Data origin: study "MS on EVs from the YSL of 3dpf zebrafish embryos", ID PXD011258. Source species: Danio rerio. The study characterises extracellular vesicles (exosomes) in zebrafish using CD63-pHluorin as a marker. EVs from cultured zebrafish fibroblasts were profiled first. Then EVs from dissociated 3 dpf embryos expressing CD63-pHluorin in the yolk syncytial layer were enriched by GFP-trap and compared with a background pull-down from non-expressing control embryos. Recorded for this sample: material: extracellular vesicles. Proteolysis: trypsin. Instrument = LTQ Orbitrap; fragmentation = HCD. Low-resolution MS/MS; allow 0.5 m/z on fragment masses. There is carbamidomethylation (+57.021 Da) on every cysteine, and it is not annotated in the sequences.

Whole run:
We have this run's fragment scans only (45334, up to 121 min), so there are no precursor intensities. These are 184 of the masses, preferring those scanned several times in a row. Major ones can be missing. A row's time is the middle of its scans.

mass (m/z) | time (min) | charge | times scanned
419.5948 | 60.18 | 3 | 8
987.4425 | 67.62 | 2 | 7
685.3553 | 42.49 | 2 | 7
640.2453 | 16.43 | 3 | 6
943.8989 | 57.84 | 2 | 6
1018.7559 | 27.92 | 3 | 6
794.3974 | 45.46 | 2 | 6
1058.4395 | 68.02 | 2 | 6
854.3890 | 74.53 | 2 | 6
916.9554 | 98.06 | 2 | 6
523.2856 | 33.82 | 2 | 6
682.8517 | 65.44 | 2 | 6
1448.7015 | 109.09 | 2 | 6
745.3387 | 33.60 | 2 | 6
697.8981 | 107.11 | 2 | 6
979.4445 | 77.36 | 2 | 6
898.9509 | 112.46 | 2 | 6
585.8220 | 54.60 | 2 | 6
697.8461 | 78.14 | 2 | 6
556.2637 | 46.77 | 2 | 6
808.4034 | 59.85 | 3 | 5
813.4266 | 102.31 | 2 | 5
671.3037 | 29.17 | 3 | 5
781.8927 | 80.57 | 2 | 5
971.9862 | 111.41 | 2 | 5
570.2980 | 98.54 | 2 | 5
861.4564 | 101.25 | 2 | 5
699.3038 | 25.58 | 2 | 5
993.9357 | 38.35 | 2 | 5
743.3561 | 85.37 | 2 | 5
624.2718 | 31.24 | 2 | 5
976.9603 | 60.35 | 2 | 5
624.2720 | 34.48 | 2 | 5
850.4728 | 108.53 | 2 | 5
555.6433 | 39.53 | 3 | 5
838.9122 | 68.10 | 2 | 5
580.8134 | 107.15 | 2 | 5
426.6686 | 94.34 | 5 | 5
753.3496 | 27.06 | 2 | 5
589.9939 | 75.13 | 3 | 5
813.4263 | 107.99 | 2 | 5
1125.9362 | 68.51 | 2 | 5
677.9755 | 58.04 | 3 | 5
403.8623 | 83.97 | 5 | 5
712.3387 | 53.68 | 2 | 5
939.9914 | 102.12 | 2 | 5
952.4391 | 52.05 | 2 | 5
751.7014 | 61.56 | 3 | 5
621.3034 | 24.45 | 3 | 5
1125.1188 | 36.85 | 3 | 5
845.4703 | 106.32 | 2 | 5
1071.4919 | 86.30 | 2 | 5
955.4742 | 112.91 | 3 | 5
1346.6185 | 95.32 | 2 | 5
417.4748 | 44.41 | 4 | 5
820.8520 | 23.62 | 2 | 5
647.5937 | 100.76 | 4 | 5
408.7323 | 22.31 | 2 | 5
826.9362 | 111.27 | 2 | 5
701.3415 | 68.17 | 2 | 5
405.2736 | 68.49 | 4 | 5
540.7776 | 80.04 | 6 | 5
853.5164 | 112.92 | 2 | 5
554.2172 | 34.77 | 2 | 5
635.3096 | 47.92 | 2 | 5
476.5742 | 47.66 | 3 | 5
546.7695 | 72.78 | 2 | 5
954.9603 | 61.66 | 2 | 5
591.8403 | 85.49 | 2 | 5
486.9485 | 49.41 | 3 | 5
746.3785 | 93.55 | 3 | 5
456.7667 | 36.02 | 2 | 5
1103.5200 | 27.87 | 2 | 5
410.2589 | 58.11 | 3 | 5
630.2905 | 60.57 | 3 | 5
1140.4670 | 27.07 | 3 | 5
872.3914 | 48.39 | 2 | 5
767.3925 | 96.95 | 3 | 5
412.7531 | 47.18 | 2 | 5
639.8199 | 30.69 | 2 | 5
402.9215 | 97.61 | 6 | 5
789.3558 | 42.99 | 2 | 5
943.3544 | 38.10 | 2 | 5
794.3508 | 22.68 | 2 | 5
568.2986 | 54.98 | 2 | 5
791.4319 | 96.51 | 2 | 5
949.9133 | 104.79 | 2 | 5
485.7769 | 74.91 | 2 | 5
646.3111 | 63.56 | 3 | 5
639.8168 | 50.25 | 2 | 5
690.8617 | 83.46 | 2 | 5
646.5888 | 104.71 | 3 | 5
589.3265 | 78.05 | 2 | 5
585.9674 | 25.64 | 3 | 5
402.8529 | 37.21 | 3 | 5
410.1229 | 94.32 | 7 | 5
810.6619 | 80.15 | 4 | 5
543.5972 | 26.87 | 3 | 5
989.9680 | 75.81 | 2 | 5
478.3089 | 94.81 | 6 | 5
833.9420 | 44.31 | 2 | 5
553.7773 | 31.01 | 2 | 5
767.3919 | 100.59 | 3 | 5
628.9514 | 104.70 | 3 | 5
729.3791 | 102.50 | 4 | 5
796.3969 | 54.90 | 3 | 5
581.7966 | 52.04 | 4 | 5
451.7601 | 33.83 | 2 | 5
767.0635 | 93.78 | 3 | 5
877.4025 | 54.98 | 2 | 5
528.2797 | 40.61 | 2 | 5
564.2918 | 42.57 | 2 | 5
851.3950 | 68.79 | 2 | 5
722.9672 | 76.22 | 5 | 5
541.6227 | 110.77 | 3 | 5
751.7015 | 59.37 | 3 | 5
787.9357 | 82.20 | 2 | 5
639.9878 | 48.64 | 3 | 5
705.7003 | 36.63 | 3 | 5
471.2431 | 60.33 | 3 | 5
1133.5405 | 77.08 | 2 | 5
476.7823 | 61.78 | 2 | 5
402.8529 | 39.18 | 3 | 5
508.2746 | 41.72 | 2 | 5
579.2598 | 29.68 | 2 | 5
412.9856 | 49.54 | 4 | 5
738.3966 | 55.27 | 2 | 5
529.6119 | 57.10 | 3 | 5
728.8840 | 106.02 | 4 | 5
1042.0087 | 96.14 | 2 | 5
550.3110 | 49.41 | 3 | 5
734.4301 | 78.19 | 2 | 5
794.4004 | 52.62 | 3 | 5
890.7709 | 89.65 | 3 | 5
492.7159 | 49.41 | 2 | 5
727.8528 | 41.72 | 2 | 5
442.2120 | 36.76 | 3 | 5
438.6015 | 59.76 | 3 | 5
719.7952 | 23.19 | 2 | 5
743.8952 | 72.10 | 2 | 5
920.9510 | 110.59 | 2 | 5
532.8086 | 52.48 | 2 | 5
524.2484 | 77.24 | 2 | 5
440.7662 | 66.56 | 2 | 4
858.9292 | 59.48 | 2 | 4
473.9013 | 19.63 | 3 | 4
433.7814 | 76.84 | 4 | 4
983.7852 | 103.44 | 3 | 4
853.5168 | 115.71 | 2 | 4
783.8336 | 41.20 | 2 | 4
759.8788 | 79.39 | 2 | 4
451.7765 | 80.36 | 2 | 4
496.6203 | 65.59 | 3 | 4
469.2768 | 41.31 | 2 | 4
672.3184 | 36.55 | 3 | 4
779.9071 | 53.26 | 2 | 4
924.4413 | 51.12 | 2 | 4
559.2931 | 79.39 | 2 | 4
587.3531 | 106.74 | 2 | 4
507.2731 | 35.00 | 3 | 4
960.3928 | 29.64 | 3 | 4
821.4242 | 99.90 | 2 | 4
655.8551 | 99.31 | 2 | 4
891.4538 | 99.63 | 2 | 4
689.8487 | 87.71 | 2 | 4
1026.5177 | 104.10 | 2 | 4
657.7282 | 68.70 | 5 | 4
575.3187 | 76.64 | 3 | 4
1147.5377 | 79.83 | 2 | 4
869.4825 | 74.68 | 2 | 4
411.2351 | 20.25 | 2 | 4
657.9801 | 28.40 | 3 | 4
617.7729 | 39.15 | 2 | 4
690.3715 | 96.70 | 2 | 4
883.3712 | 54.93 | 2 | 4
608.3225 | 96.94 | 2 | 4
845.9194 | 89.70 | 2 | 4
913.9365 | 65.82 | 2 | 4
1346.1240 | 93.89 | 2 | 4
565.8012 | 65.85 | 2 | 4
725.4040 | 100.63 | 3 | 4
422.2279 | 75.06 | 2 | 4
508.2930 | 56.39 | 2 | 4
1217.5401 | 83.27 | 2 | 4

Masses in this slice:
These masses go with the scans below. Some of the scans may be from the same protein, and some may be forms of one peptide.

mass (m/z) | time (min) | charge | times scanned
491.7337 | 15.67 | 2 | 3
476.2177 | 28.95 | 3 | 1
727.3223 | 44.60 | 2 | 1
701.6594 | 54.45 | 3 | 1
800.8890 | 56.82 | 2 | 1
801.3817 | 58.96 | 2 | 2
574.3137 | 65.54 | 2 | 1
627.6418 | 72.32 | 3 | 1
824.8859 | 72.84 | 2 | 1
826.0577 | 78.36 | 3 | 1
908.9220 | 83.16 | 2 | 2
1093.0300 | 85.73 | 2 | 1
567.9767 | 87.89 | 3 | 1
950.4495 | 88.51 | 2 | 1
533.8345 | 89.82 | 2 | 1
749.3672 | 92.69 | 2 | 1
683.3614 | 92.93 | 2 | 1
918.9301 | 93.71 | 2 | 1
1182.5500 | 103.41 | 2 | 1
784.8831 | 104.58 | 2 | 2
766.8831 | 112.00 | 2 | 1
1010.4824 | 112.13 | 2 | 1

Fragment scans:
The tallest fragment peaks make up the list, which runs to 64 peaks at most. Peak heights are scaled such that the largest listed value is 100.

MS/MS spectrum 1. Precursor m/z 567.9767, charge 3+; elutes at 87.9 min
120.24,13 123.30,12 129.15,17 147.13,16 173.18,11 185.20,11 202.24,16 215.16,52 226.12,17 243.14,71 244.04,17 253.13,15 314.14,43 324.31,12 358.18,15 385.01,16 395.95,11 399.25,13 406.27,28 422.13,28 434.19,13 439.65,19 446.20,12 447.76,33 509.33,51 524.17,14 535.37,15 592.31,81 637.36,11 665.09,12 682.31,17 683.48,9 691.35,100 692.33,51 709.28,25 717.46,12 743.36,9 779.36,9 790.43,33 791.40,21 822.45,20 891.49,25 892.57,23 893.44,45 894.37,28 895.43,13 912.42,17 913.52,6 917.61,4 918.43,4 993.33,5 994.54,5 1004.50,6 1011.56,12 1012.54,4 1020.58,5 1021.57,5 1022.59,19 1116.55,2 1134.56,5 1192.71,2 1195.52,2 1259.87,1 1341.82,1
Peak identities: y_1-H2O or y_2-H2O^2 129.15; y_1 147.13; a_2 215.16; b_2-NH3 226.12; b_2 243.14; b_3 358.18; y_7^2 395.95; b_7^2 406.27; y_3 422.13; y_8^2 446.20; b_8-H2O^2 447.76; y_4 535.37; y_5 592.31; b_6 682.31; b_6 isotope 683.48; y_6 691.35; y_6 isotope 692.33; y_7 790.43; y_7 isotope 791.40; y_8 891.49; b_8 912.42; b_8 isotope 913.52; b_9-H2O 993.33; b_9-NH3 994.54; b_9 1011.56; b_9 isotope 1012.54; y_9 1020.58; y_10-H2O 1116.55; y_10 1134.56
Likeliest peptide: NKDPLNETVVGLFQK
Posterior probability: 0.99
Source protein: Slow myosin heavy chain 1 isoform X1 (smyhc1, A0ACD6B7H9)

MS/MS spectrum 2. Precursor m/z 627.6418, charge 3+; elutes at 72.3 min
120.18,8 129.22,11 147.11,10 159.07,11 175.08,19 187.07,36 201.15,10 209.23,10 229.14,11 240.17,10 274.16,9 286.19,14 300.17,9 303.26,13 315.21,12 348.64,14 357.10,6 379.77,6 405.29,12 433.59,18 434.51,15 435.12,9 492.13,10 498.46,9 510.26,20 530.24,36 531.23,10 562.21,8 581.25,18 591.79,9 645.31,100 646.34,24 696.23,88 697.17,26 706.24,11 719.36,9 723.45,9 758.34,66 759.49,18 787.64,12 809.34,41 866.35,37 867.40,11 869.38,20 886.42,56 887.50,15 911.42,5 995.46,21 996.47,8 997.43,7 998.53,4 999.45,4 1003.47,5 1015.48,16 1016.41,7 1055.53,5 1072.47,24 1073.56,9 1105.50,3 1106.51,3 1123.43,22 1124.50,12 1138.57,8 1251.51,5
Peak identities: y_1 175.08; y_2-NH3 286.19; y_2 303.26; b_7^2 348.64; y_6^2 379.77; b_8^2 405.29; b_9^2 433.59; b_5-H2O 492.13; b_10^2 498.46; b_5 510.26; y_4 530.24; y_4 isotope 531.23; b_11^2 562.21; b_6 581.25; y_5 645.31; y_5 isotope 646.34; b_7 696.23; b_7 isotope 697.17; y_6 758.34; y_6 isotope 759.49; b_8 809.34; b_9 866.35; b_9 isotope 867.40; y_7-NH3 869.38; y_7 886.42; y_7 isotope 887.50; b_10 995.46; b_10 isotope 996.47; y_8 1015.48; y_8 isotope 1016.41; y_9-NH3 1055.53; y_9 1072.47; y_9 isotope 1073.56; b_11-H2O 1105.50; b_11-H2O isotope 1106.51; b_11 1123.43; b_11 isotope 1124.50
Likeliest peptide: HADSVADLGEQIDNLQR
Posterior probability: 0.99
Source protein: Slow myosin heavy chain 1 isoform X1 (smyhc1, A0ACD6B7H9)

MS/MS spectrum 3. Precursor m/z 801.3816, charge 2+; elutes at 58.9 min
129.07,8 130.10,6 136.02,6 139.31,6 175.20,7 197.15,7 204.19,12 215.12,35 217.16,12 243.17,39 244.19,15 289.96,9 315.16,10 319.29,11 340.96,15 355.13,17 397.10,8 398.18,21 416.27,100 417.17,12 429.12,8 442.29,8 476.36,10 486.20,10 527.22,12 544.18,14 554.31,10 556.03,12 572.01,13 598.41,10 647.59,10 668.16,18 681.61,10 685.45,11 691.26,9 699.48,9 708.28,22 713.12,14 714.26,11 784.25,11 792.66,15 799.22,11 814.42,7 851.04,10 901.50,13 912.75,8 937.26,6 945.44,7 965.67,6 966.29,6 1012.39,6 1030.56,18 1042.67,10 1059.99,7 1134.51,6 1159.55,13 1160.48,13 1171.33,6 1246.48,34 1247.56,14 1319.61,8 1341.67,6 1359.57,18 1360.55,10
Peak identities: y_1-H2O 129.07; y_2 204.19; a_2 215.12; b_2 243.17; y_3 319.29; y_4-H2O 398.18; y_4 416.27; y_4 isotope 417.17; y_8-H2O^2 442.29; y_5-NH3 527.22; y_5 544.18; b_5-H2O 554.31; prec-H2O^2 792.66; y_8 901.50; b_8 945.44; y_9-H2O 1012.39; y_9 1030.56; y_10 1159.55; y_11 1246.48; y_11 isotope 1247.56; y_12-H2O 1341.67; y_12 1359.57; y_12 isotope 1360.55
Likeliest peptide: ELLSEEDEIQPN[Deamidated]GK
Posterior probability: 0.98
Source protein: Long-chain-fatty-acid--CoA ligase 3b isoform X1 (acsl3b, A0AC58GXG5)

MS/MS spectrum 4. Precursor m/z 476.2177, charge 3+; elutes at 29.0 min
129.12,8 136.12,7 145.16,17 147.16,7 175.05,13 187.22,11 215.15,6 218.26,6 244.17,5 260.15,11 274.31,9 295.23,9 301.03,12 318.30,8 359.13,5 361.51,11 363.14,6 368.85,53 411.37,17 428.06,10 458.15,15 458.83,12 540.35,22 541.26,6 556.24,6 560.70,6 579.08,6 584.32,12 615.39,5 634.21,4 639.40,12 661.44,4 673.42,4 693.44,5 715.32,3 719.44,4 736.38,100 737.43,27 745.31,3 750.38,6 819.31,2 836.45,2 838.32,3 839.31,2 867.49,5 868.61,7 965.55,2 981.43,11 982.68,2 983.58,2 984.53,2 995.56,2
Peak identities: b_2 145.16; y_1 175.05; b_3 260.15; y_2 274.31; y_6^2 368.85; y_3 411.37; b_5-H2O 428.06; y_4 540.35; y_4 isotope 541.26; y_10^2 584.32; y_5 639.40; y_12-H2O^2 661.44; y_6-NH3 719.44; y_6 736.38; y_6 isotope 737.43; y_7 867.49; y_8 981.43
Likeliest peptide: SGDGENMPVEHVR
Posterior probability: 0.99
Source protein: Cytoplasmic FMR1-interacting protein 1 homolog (cyfip1, Q90YM8)

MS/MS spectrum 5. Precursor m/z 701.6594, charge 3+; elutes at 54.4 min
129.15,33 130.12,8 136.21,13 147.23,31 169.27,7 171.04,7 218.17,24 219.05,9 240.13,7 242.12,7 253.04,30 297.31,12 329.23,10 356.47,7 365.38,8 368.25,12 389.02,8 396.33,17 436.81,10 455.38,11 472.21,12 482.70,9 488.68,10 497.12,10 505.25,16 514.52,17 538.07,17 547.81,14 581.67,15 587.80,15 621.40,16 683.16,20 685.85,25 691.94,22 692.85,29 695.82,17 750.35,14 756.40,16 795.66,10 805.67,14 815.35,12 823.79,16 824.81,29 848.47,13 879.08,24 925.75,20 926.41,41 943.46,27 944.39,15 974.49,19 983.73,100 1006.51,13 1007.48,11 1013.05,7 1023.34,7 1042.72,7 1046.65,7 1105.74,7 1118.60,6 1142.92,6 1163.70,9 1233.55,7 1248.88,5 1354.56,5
Peak identities: y_1-H2O 129.15; y_1 147.23; b_3^2 171.04; y_2 218.17; b_2 253.04; y_3-H2O 329.23; y_8^2 505.25; b_9^2 547.81; b_10^2 621.40; b_11^2 685.85; prec-H2O^3 695.82; b_12^2 750.35; b_13^2 815.35; y_13^2 824.81; b_14^2 879.08; y_15^2 926.41; b_15^2 943.46; y_16-H2O^2 974.49; y_16^2 983.73
Likeliest peptide: HDSDLLREQFEEEQEAK
Posterior probability: 0.99
Source protein: Slow myosin heavy chain 1 isoform X1 (smyhc1, A0ACD6B7H9)

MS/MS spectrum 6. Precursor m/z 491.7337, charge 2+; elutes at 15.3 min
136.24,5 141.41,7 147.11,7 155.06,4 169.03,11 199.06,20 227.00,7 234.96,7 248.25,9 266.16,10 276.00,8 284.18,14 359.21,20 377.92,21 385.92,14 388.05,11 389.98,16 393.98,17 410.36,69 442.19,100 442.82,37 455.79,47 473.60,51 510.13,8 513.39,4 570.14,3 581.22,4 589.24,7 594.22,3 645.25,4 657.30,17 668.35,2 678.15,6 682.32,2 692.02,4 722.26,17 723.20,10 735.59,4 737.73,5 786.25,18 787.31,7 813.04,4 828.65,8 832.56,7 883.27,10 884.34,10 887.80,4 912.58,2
Peak identities: -
Likeliest peptide: unidentified

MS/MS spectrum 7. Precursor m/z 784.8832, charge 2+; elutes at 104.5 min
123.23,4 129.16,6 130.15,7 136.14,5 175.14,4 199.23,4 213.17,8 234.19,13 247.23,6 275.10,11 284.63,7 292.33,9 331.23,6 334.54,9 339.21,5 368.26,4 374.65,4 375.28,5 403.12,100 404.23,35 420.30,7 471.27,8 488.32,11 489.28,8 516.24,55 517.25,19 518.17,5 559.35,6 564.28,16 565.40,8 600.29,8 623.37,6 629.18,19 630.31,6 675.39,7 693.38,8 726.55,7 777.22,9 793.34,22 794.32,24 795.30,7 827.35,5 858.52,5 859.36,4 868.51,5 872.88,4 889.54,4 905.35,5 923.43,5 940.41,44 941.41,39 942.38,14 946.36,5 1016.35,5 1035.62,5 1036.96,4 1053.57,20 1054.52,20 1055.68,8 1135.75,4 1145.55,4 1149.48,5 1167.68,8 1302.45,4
Peak identities: y_1-H2O 129.16; y_1-NH3 130.15; Imm-Y 136.14; y_2 234.19; a_2 247.23; b_2 275.10; a_3 375.28; b_3 403.12; b_3 isotope 404.23; y_4 420.30; a_4 488.32; b_4 516.24; b_4 isotope 517.25; y_6 564.28; b_5 629.18; b_5 isotope 630.31; y_7-NH3 675.39; y_8 793.34; y_9-NH3 923.43; y_9 940.41; y_10-H2O 1035.62; y_10 1053.57
Likeliest peptide: [Gln->pyro-Glu]-QYQLLFTQGSGESK
Posterior probability: 0.99
Source protein: Minor histocompatibility antigen H13 isoform X1 (hm13, A0A8M2B8N4)

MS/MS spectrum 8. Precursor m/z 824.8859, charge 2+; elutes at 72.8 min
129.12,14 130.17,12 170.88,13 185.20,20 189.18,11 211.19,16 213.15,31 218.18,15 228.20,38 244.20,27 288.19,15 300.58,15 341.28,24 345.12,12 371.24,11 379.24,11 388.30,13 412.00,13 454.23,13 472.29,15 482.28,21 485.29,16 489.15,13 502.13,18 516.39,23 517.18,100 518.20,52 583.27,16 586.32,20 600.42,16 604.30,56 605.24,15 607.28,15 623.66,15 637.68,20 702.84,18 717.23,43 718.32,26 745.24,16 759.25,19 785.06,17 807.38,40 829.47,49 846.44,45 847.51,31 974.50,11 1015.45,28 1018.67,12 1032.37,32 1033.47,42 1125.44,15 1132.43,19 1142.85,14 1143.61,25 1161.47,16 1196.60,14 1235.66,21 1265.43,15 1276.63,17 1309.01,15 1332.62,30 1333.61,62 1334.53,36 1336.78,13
Peak identities: y_1-H2O 129.12; b_2-H2O 170.88; b_2 189.18; b_5-NH3 472.29; b_5 489.15; y_4 517.18; y_5-H2O 586.32; y_5 604.30; y_5 isotope 605.24; y_6 717.23; y_7 846.44; y_7 isotope 847.51; y_8-NH3 1015.45; y_8 1032.37; b_10 1132.43; y_11 1332.62
Likeliest peptide: TSQGDQWELSPCLK
Posterior probability: 0.99
Source protein: Si:dkey-185l3.3 (slc22a16, Q5TZ30)

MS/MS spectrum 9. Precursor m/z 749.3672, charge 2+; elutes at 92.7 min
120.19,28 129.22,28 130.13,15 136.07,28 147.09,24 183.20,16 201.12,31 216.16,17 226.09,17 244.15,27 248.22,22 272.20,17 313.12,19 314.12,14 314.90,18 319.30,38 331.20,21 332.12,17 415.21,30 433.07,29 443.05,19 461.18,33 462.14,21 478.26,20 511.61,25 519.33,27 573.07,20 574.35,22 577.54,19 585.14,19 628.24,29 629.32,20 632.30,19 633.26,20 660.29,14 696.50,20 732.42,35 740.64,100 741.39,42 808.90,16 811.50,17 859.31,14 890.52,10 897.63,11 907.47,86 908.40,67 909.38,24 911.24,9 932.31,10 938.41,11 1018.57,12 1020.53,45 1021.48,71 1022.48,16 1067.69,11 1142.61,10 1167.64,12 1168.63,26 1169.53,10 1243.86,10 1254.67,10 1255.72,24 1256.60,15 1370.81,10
Peak identities: Imm-F 120.19; y_1 147.09; a_2 216.16; b_2-H2O 226.09; b_2 244.15; y_2 248.22; b_3-H2O 313.12; y_3 319.30; b_3 331.20; b_4-NH3 461.18; b_4 478.26; y_5 519.33; b_5-NH3 574.35; y_6 632.30; prec-H2O^2 740.64; y_8 907.47; y_9 1020.53; y_10 1167.64; y_11 1254.67
Likeliest peptide: QDSFLCDLTVATK
Posterior probability: 0.99
Source protein: Kelch-like protein 31 (klhl31, Q6Q7X9)

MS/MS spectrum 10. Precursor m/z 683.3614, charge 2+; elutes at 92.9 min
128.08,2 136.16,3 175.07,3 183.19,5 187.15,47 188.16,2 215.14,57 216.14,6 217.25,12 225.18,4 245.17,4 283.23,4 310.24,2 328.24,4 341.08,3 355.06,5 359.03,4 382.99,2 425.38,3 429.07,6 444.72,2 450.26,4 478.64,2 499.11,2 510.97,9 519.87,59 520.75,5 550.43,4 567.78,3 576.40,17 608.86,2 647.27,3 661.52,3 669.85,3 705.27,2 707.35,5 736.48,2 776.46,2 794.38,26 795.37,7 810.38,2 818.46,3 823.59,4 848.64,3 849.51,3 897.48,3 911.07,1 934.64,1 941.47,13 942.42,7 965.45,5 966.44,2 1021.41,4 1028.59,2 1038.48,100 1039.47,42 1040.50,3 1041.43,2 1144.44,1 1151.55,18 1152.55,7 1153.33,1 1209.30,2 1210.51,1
Peak identities: y_1 175.07; a_2 187.15; b_2 215.14; b_3-H2O 310.24; b_3 328.24; b_4 425.38; y_3 450.26; y_8-H2O^2 510.97; y_8^2 519.87; y_9^2 576.40; y_5 707.35; y_6-H2O 776.46; y_6 794.38; y_6 isotope 795.37; y_7 941.47; y_7 isotope 942.42; y_8-NH3 1021.41; y_8 1038.48; y_8 isotope 1039.47; y_9 1151.55; y_9 isotope 1152.55
Likeliest peptide: TILPFSQEFQR
Posterior probability: 0.99
Source protein: Cytoplasmic FMR1-interacting protein 1 homolog (cyfip1, Q90YM8)

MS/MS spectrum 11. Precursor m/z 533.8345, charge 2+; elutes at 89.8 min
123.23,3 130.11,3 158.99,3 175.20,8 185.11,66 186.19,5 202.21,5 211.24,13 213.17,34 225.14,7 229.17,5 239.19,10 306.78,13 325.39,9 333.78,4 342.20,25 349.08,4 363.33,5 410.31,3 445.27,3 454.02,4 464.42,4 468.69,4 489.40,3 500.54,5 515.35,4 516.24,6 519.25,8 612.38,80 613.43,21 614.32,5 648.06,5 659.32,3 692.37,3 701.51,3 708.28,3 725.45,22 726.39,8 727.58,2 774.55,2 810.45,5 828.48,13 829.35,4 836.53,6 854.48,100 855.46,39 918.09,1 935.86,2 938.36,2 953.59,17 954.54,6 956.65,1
Peak identities: y_1 175.20; a_2 185.11; b_2 213.17; y_5^2 306.78; b_3 342.20; y_6^2 363.33; y_4 515.35; y_5 612.38; y_5 isotope 613.43; y_6 725.45; y_6 isotope 726.39; y_7-H2O 836.53; y_7 854.48; y_7 isotope 855.46; y_8 953.59; y_8 isotope 954.54
Likeliest peptide: IVELPNIIR
Posterior probability: 0.95
Source protein: DnaJ homolog subfamily C member 13 isoform X3 (LOC101887092, A0AC58IT53)

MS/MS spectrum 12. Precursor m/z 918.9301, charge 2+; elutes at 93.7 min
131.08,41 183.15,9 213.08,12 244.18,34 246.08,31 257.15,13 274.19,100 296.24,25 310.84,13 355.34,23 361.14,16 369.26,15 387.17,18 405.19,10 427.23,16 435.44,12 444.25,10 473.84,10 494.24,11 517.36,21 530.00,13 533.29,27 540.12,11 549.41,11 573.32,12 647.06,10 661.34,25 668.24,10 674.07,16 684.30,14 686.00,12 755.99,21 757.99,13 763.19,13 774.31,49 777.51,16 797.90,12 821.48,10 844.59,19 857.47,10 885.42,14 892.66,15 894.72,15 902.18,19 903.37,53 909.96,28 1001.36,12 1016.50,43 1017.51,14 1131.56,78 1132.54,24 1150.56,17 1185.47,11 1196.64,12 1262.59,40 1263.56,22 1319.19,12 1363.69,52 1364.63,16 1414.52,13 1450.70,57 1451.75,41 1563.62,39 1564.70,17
Peak identities: y_2 244.18; a_2 246.08; b_2-NH3 257.15; b_2 274.19; b_3-H2O 369.26; b_3 387.17; y_4 533.29; y_5 661.34; y_6 774.31; b_7 821.48; y_7-H2O 885.42; y_7 903.37; prec-H2O^2 909.96; y_8 1016.50; y_8 isotope 1017.51; y_9 1131.56; y_9 isotope 1132.54; y_10 1262.59; y_10 isotope 1263.56; y_11 1363.69; y_11 isotope 1364.63; y_12 1450.70; y_12 isotope 1451.75; y_13 1563.62; y_13 isotope 1564.70
Likeliest peptide: LCLSTMDLELQCEPK
Posterior probability: 0.99
Source protein: Solute carrier family 43 member 2b isoform X1 (slc43a2b, A0ACD6B803)

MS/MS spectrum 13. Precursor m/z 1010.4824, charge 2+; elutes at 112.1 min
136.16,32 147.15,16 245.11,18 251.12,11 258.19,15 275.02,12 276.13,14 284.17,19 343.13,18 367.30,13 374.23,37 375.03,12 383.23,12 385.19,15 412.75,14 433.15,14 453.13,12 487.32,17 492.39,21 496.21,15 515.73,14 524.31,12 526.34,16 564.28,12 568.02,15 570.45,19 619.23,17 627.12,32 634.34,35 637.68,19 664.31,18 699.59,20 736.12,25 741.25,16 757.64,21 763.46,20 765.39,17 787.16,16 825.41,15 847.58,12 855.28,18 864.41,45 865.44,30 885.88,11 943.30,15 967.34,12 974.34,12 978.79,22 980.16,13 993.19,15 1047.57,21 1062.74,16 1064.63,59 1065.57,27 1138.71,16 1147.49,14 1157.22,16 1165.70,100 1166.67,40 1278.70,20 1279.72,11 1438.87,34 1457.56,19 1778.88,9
Peak identities: y_1 147.15; b_2 251.12; y_2-NH3 258.19; y_3 374.23; b_4 453.13; y_4 487.32; b_5-H2O 564.28; y_5 634.34; y_6 763.46; b_7 855.28; y_7 864.41; y_7 isotope 865.44; y_9-NH3 1047.57; y_9 1064.63; y_9 isotope 1065.57; y_10 1165.70; y_10 isotope 1166.67; y_11 1278.70; y_11 isotope 1279.72; y_12 1438.87
Likeliest peptide: YSSDECITSLTEFIVQK
Posterior probability: 0.99
Source protein: DnaJ homolog subfamily C member 13 isoform X3 (LOC101887092, A0AC58IT53)

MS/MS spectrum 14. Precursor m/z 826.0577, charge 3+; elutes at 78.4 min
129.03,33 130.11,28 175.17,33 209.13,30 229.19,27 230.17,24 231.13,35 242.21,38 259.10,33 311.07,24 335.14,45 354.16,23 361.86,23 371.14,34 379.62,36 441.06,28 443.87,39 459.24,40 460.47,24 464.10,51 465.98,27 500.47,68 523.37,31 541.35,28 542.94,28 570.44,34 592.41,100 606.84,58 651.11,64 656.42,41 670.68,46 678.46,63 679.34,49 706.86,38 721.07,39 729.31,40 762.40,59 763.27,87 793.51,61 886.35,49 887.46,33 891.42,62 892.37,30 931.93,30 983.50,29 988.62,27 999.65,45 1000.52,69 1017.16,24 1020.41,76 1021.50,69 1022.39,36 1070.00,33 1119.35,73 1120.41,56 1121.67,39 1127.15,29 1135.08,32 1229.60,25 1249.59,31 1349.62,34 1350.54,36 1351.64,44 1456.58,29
Peak identities: y_1 175.17; b_2 242.21; y_2 335.14; b_3-NH3 354.16; b_3 371.14; b_7^2 379.62; b_8^2 443.87; y_3 464.10; b_9^2 500.47; y_4 592.41; b_13^2 729.31; y_6 762.40; b_14^2 793.51; b_8 886.35; b_8 isotope 887.46; y_7 891.42; y_7 isotope 892.37; b_9 999.65; y_8 1020.41; y_9 1119.35; y_9 isotope 1120.41; y_11 1349.62; y_11 isotope 1350.54; b_13 1456.58
Likeliest peptide: KLEGDNTQLQTEVEEAVQECR
Posterior probability: 0.99
Source protein: Slow myosin heavy chain 1 isoform X1 (smyhc1, A0ACD6B7H9)

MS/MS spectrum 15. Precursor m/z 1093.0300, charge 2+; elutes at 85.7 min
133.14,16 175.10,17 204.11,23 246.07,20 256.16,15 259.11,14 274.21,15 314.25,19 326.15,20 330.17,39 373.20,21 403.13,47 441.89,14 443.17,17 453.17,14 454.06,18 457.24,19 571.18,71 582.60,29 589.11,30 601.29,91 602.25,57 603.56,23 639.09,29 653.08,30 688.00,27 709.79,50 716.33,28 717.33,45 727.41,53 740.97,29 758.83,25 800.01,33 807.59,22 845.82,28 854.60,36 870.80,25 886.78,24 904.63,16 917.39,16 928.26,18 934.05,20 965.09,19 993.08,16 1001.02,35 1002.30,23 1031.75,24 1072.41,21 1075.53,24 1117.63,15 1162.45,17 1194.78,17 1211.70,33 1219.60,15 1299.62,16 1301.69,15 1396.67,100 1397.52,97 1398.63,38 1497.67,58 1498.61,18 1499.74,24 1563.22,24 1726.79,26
Peak identities: y_1 175.10; b_4-NH3 443.17; b_5-H2O 571.18; b_5 589.11; y_5 601.29; y_6 716.33; y_9 1072.41; y_12 1299.62; y_13 1396.67; y_13 isotope 1397.52; y_14 1497.67; y_14 isotope 1498.61
Likeliest peptide: SVCLEVTPGGIDQIDPQSNR
Posterior probability: 0.90
Source protein: DnaJ homolog subfamily C member 13 isoform X3 (LOC101887092, A0AC58IT53)

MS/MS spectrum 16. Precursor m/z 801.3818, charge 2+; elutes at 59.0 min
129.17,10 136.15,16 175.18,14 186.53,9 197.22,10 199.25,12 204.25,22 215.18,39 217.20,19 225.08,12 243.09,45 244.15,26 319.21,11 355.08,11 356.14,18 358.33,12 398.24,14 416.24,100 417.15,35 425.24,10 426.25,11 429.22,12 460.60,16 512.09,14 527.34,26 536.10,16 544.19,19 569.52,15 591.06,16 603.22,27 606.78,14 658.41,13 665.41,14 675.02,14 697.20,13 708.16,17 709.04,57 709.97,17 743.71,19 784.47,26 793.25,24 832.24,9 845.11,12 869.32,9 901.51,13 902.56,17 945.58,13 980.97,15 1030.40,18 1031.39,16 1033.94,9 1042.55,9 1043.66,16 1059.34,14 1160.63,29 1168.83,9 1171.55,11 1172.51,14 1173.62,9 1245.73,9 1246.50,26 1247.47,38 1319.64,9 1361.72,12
The same precursor as scan 3 and at about the same time. Shared peaks include scan 3's b_2, y_3, y_4, y_5, y_8, y_9 and y_11.
Peak identities: a_2 215.18; b_2-H2O 225.08; b_2 243.09; y_3 319.21; b_3 356.14; y_4-H2O 398.24; y_4 416.24; y_4 isotope 417.15; b_4-H2O 425.24; y_5 544.19; y_8 901.51; y_9 1030.40; y_11 1246.50
Likeliest peptide: ELLSEEDEIQPN[Deamidated]GK
Posterior probability: 0.99
Source protein: Long-chain-fatty-acid--CoA ligase 3b isoform X1 (acsl3b, A0AC58GXG5)

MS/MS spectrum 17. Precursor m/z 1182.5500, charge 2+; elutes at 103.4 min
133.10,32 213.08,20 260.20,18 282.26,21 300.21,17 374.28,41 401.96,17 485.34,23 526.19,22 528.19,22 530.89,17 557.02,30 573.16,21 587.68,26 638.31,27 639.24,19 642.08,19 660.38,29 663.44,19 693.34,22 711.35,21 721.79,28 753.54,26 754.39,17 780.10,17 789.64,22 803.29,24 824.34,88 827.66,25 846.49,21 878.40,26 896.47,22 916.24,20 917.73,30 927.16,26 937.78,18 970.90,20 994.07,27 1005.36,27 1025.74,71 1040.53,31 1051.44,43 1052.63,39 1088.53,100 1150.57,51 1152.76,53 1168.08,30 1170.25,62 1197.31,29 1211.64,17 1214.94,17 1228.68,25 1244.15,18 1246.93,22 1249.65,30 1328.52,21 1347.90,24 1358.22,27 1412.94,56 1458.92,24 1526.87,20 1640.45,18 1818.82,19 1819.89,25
Peak identities: b_2-H2O 213.08; y_2 260.20; b_3-H2O 300.21; y_3 374.28; b_5-H2O 528.19; y_5 638.31; b_6-H2O 642.08; b_6 660.38; y_6 753.54; b_7-NH3 803.29; y_7 824.34; y_9 1051.44; y_10 1150.57; y_11 1249.65; y_12 1412.94
Likeliest peptide: ETSVENCMYVVNIADTYNLK via the M+1 peak
Posterior probability: 0.99
Source protein: Kelch-like protein 31 (klhl31, Q6Q7X9)

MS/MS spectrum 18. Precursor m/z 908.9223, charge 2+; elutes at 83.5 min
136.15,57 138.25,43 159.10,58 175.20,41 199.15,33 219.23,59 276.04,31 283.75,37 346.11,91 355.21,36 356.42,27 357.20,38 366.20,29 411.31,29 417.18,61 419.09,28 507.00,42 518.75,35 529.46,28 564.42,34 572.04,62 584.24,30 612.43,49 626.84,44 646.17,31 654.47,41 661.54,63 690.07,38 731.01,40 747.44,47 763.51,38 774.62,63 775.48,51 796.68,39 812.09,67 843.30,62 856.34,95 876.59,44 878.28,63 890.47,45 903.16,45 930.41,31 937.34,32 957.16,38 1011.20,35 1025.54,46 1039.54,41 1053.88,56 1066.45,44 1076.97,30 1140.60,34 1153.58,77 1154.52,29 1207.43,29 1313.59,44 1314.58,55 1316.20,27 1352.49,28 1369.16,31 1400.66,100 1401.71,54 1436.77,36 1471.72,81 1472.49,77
Peak identities: Imm-Y 136.15; y_1 175.20; b_2 199.15; b_3 346.11; b_4 417.18; y_3 419.09; y_5 661.54; y_6 774.62; y_7 937.34; y_8 1066.45; y_9 1153.58; y_9 isotope 1154.52; y_10 1313.59; y_11 1400.66; y_11 isotope 1401.71; y_12 1471.72
Likeliest peptide: VVM[Oxidation]ASCSEYIQNMLR
Posterior probability: 0.99
Source protein: Kelch-like protein 31 (klhl31, Q6Q7X9)

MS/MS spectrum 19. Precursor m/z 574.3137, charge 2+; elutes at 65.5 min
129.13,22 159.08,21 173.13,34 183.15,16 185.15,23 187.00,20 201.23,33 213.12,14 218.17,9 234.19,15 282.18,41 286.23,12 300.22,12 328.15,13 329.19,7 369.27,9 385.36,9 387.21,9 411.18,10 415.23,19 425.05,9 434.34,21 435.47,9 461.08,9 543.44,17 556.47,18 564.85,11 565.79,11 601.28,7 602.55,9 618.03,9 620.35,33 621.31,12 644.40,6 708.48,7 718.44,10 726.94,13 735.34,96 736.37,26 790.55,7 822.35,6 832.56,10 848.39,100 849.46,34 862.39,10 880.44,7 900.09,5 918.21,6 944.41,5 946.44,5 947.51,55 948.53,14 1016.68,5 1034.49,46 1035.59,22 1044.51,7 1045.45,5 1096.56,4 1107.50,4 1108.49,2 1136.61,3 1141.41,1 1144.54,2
Peak identities: y_1-H2O 129.13; a_2 173.13; b_2-H2O 183.15; b_2 201.23; y_2 218.17; b_3-H2O 282.18; b_3 300.22; a_4 385.36; y_8^2 425.05; y_4 434.34; y_6 620.35; y_6 isotope 621.31; y_7 735.34; y_7 isotope 736.37; y_8 848.39; y_8 isotope 849.46; y_9 947.51; y_9 isotope 948.53; y_10-H2O 1016.68; y_10 1034.49; y_10 isotope 1035.59
Likeliest peptide: LSVLDSVSEAK
Posterior probability: 0.99
Source protein: Stalled ribosome sensor GCN1 (gcn1, A0AC58G8S1)

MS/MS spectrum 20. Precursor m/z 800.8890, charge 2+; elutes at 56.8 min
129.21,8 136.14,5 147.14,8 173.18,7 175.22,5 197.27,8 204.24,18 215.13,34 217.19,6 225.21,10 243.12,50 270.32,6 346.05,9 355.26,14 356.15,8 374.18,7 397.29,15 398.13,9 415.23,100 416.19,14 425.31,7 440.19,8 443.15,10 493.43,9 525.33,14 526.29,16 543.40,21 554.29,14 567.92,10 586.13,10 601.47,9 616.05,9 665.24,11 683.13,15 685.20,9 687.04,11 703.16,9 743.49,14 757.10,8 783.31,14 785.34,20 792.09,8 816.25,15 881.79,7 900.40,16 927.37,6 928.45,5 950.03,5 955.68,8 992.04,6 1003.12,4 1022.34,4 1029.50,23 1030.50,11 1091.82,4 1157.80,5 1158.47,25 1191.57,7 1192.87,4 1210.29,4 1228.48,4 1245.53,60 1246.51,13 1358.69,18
Peak identities: y_1-H2O 129.21; y_1 147.14; y_2 204.24; a_2 215.13; b_2-H2O 225.21; b_2 243.12; y_4-H2O 397.29; y_4 415.23; y_4 isotope 416.19; b_4-H2O 425.31; b_4 443.15; y_5-H2O 525.33; y_5-NH3 526.29; y_5 543.40; b_5-H2O 554.29; y_7 785.34; prec-H2O^2 792.09; b_7 816.25; y_8 900.40; b_8-H2O 927.37; y_9 1029.50; y_9 isotope 1030.50; y_10 1158.47; y_11-NH3 1228.48; y_11 1245.53; y_11 isotope 1246.51; y_12 1358.69
Likeliest peptide: ELLSEEDEIQPNGK
Posterior probability: 0.99
Source protein: Long-chain-fatty-acid--CoA ligase 3b isoform X1 (acsl3b, A0AC58GXG5)

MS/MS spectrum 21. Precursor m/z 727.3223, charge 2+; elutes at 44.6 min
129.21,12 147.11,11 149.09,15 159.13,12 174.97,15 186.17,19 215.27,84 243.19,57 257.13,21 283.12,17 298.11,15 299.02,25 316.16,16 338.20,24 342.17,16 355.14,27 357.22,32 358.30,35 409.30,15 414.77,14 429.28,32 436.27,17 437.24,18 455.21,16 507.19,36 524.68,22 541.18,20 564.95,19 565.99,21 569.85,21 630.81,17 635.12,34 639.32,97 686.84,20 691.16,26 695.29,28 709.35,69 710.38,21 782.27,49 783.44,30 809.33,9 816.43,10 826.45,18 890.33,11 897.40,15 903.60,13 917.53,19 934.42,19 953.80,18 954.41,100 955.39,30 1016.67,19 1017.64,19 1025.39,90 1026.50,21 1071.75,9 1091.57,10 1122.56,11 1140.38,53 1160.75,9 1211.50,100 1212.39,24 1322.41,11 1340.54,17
Peak identities: y_1 174.97; b_2 243.19; b_4 429.28; y_3 436.27; y_4 507.19; y_5 635.12; y_6 782.27; y_6 isotope 783.44; y_7 897.40; y_8 954.41; y_8 isotope 955.39; y_9 1025.39; y_9 isotope 1026.50; y_10 1140.38; y_11 1211.50; y_11 isotope 1212.39; y_12 1340.54
Likeliest peptide: IEADAGDFQATCR
Posterior probability: 0.99
Source protein: Delta-sarcoglycan isoform X1 (sgcd, A0AB32TB75)

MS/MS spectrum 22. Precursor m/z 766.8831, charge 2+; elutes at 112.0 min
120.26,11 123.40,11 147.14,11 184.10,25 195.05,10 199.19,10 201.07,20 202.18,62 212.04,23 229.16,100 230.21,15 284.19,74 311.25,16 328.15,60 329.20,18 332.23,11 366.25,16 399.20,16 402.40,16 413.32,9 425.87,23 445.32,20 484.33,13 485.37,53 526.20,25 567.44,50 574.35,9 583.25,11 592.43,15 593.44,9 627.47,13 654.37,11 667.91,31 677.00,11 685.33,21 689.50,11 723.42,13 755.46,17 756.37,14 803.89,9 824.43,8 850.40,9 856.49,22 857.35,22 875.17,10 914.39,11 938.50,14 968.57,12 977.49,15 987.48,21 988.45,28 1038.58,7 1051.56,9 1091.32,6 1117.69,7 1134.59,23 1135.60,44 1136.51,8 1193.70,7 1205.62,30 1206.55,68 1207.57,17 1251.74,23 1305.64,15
Peak identities: y_1 147.14; a_2 201.07; b_2-NH3 212.04; b_2 229.16; b_3-NH3 311.25; b_3 328.15; y_3 332.23; b_4 399.20; y_4 445.32; y_8-H2O^2 485.37; y_5-H2O 574.35; y_5 592.43; y_6 755.46; y_7 856.49; y_8 987.48; y_9-NH3 1117.69; y_9 1134.59; y_10 1205.62
Likeliest peptide: NNVAFMTYFLQGK
Posterior probability: 0.99
Source protein: Coatomer subunit beta' (copb2, Q6JWU7)

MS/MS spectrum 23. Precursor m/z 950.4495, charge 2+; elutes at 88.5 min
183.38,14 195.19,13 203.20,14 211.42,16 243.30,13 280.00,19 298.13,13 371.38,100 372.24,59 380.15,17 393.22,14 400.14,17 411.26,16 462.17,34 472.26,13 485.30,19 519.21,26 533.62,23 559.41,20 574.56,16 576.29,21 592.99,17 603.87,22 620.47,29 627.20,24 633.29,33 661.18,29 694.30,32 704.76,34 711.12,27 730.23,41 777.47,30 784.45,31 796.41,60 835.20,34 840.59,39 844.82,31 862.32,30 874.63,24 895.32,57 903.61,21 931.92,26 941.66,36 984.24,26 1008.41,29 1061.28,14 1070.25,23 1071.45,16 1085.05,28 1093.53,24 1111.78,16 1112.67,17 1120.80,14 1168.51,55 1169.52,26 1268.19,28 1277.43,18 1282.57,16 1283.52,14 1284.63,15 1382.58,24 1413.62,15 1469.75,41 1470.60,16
Peak identities: b_2-H2O 203.20; y_5 or b_6 633.29; y_6 796.41; y_14^2 840.59; y_7 895.32; prec-H2O^2 941.66; y_8 1008.41; y_9 1168.51; y_9 isotope 1169.52; y_11 or b_12 1382.58; y_12 1469.75; y_12 isotope 1470.60
Likeliest peptide: YGPLSDVCIVYDQQSR
Posterior probability: 0.99
Source protein: Transformer-2 protein homolog beta (tra2b, Q7ZUG9)

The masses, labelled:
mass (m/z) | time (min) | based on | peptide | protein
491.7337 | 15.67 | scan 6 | not assigned | -
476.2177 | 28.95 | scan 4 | SGDGENMPVEHVR | cyfip1
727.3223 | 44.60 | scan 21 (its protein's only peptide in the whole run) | IEADAGDFQATCR | sgcd (rests on one peptide)
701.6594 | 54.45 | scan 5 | HDSDLLREQFEEEQEAK | smyhc1
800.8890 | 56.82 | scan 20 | ELLSEEDEIQPNGK | acsl3b
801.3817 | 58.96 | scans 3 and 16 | ELLSEEDEIQPN[Deamidated]GK | acsl3b
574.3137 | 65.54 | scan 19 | LSVLDSVSEAK | gcn1
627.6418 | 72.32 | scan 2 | HADSVADLGEQIDNLQR | smyhc1
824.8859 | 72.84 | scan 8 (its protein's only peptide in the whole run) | TSQGDQWELSPCLK | slc22a16 (rests on one peptide)
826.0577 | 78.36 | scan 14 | KLEGDNTQLQTEVEEAVQECR | smyhc1
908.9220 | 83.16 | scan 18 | VVM[Oxidation]ASCSEYIQNMLR | klhl31
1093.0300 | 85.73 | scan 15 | SVCLEVTPGGIDQIDPQSNR | DnaJ homolog subfamily C member 13 isoform X3 (A0AC58IT53)
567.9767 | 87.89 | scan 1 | NKDPLNETVVGLFQK | smyhc1
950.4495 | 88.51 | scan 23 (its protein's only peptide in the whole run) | YGPLSDVCIVYDQQSR | tra2b (rests on one peptide)
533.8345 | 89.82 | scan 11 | IVELPNIIR | DnaJ homolog subfamily C member 13 isoform X3 (A0AC58IT53)
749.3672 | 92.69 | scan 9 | QDSFLCDLTVATK | klhl31
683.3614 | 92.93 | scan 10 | TILPFSQEFQR | cyfip1
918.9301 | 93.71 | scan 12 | LCLSTMDLELQCEPK | slc43a2b
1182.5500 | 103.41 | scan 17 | ETSVENCMYVVNIADTYNLK via the M+1 peak | klhl31
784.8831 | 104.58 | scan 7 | [Gln->pyro-Glu]-QYQLLFTQGSGESK | hm13
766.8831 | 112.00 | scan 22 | NNVAFMTYFLQGK | copb2
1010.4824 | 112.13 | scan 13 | YSSDECITSLTEFIVQK | DnaJ homolog subfamily C member 13 isoform X3 (A0AC58IT53)

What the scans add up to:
- Scans 1, 2, 5 and 14: 4 peptides of Slow myosin heavy chain 1 isoform X1 (smyhc1, A0ACD6B7H9). These scans cover residues 596-610, 1198-1214, 1340-1356 and 1731-1751 of its 1938 residues.
- Scans 4 and 10: 2 peptides of Cytoplasmic FMR1-interacting protein 1 homolog (cyfip1, Q90YM8). These scans cover residues 867-877 and 1228-1240 of its 1253 residues.
- Scans 9, 17 and 18: 3 peptides of Kelch-like protein 31 (klhl31, Q6Q7X9). These scans cover residues 69-81, 90-104 and 167-186 of its 635 residues.
- Scans 11, 13 and 15: 3 peptides of DnaJ homolog subfamily C member 13 isoform X3 (LOC101887092, A0AC58IT53). These scans cover residues 140-159, 239-255 and 1513-1521 of its 2295 residues.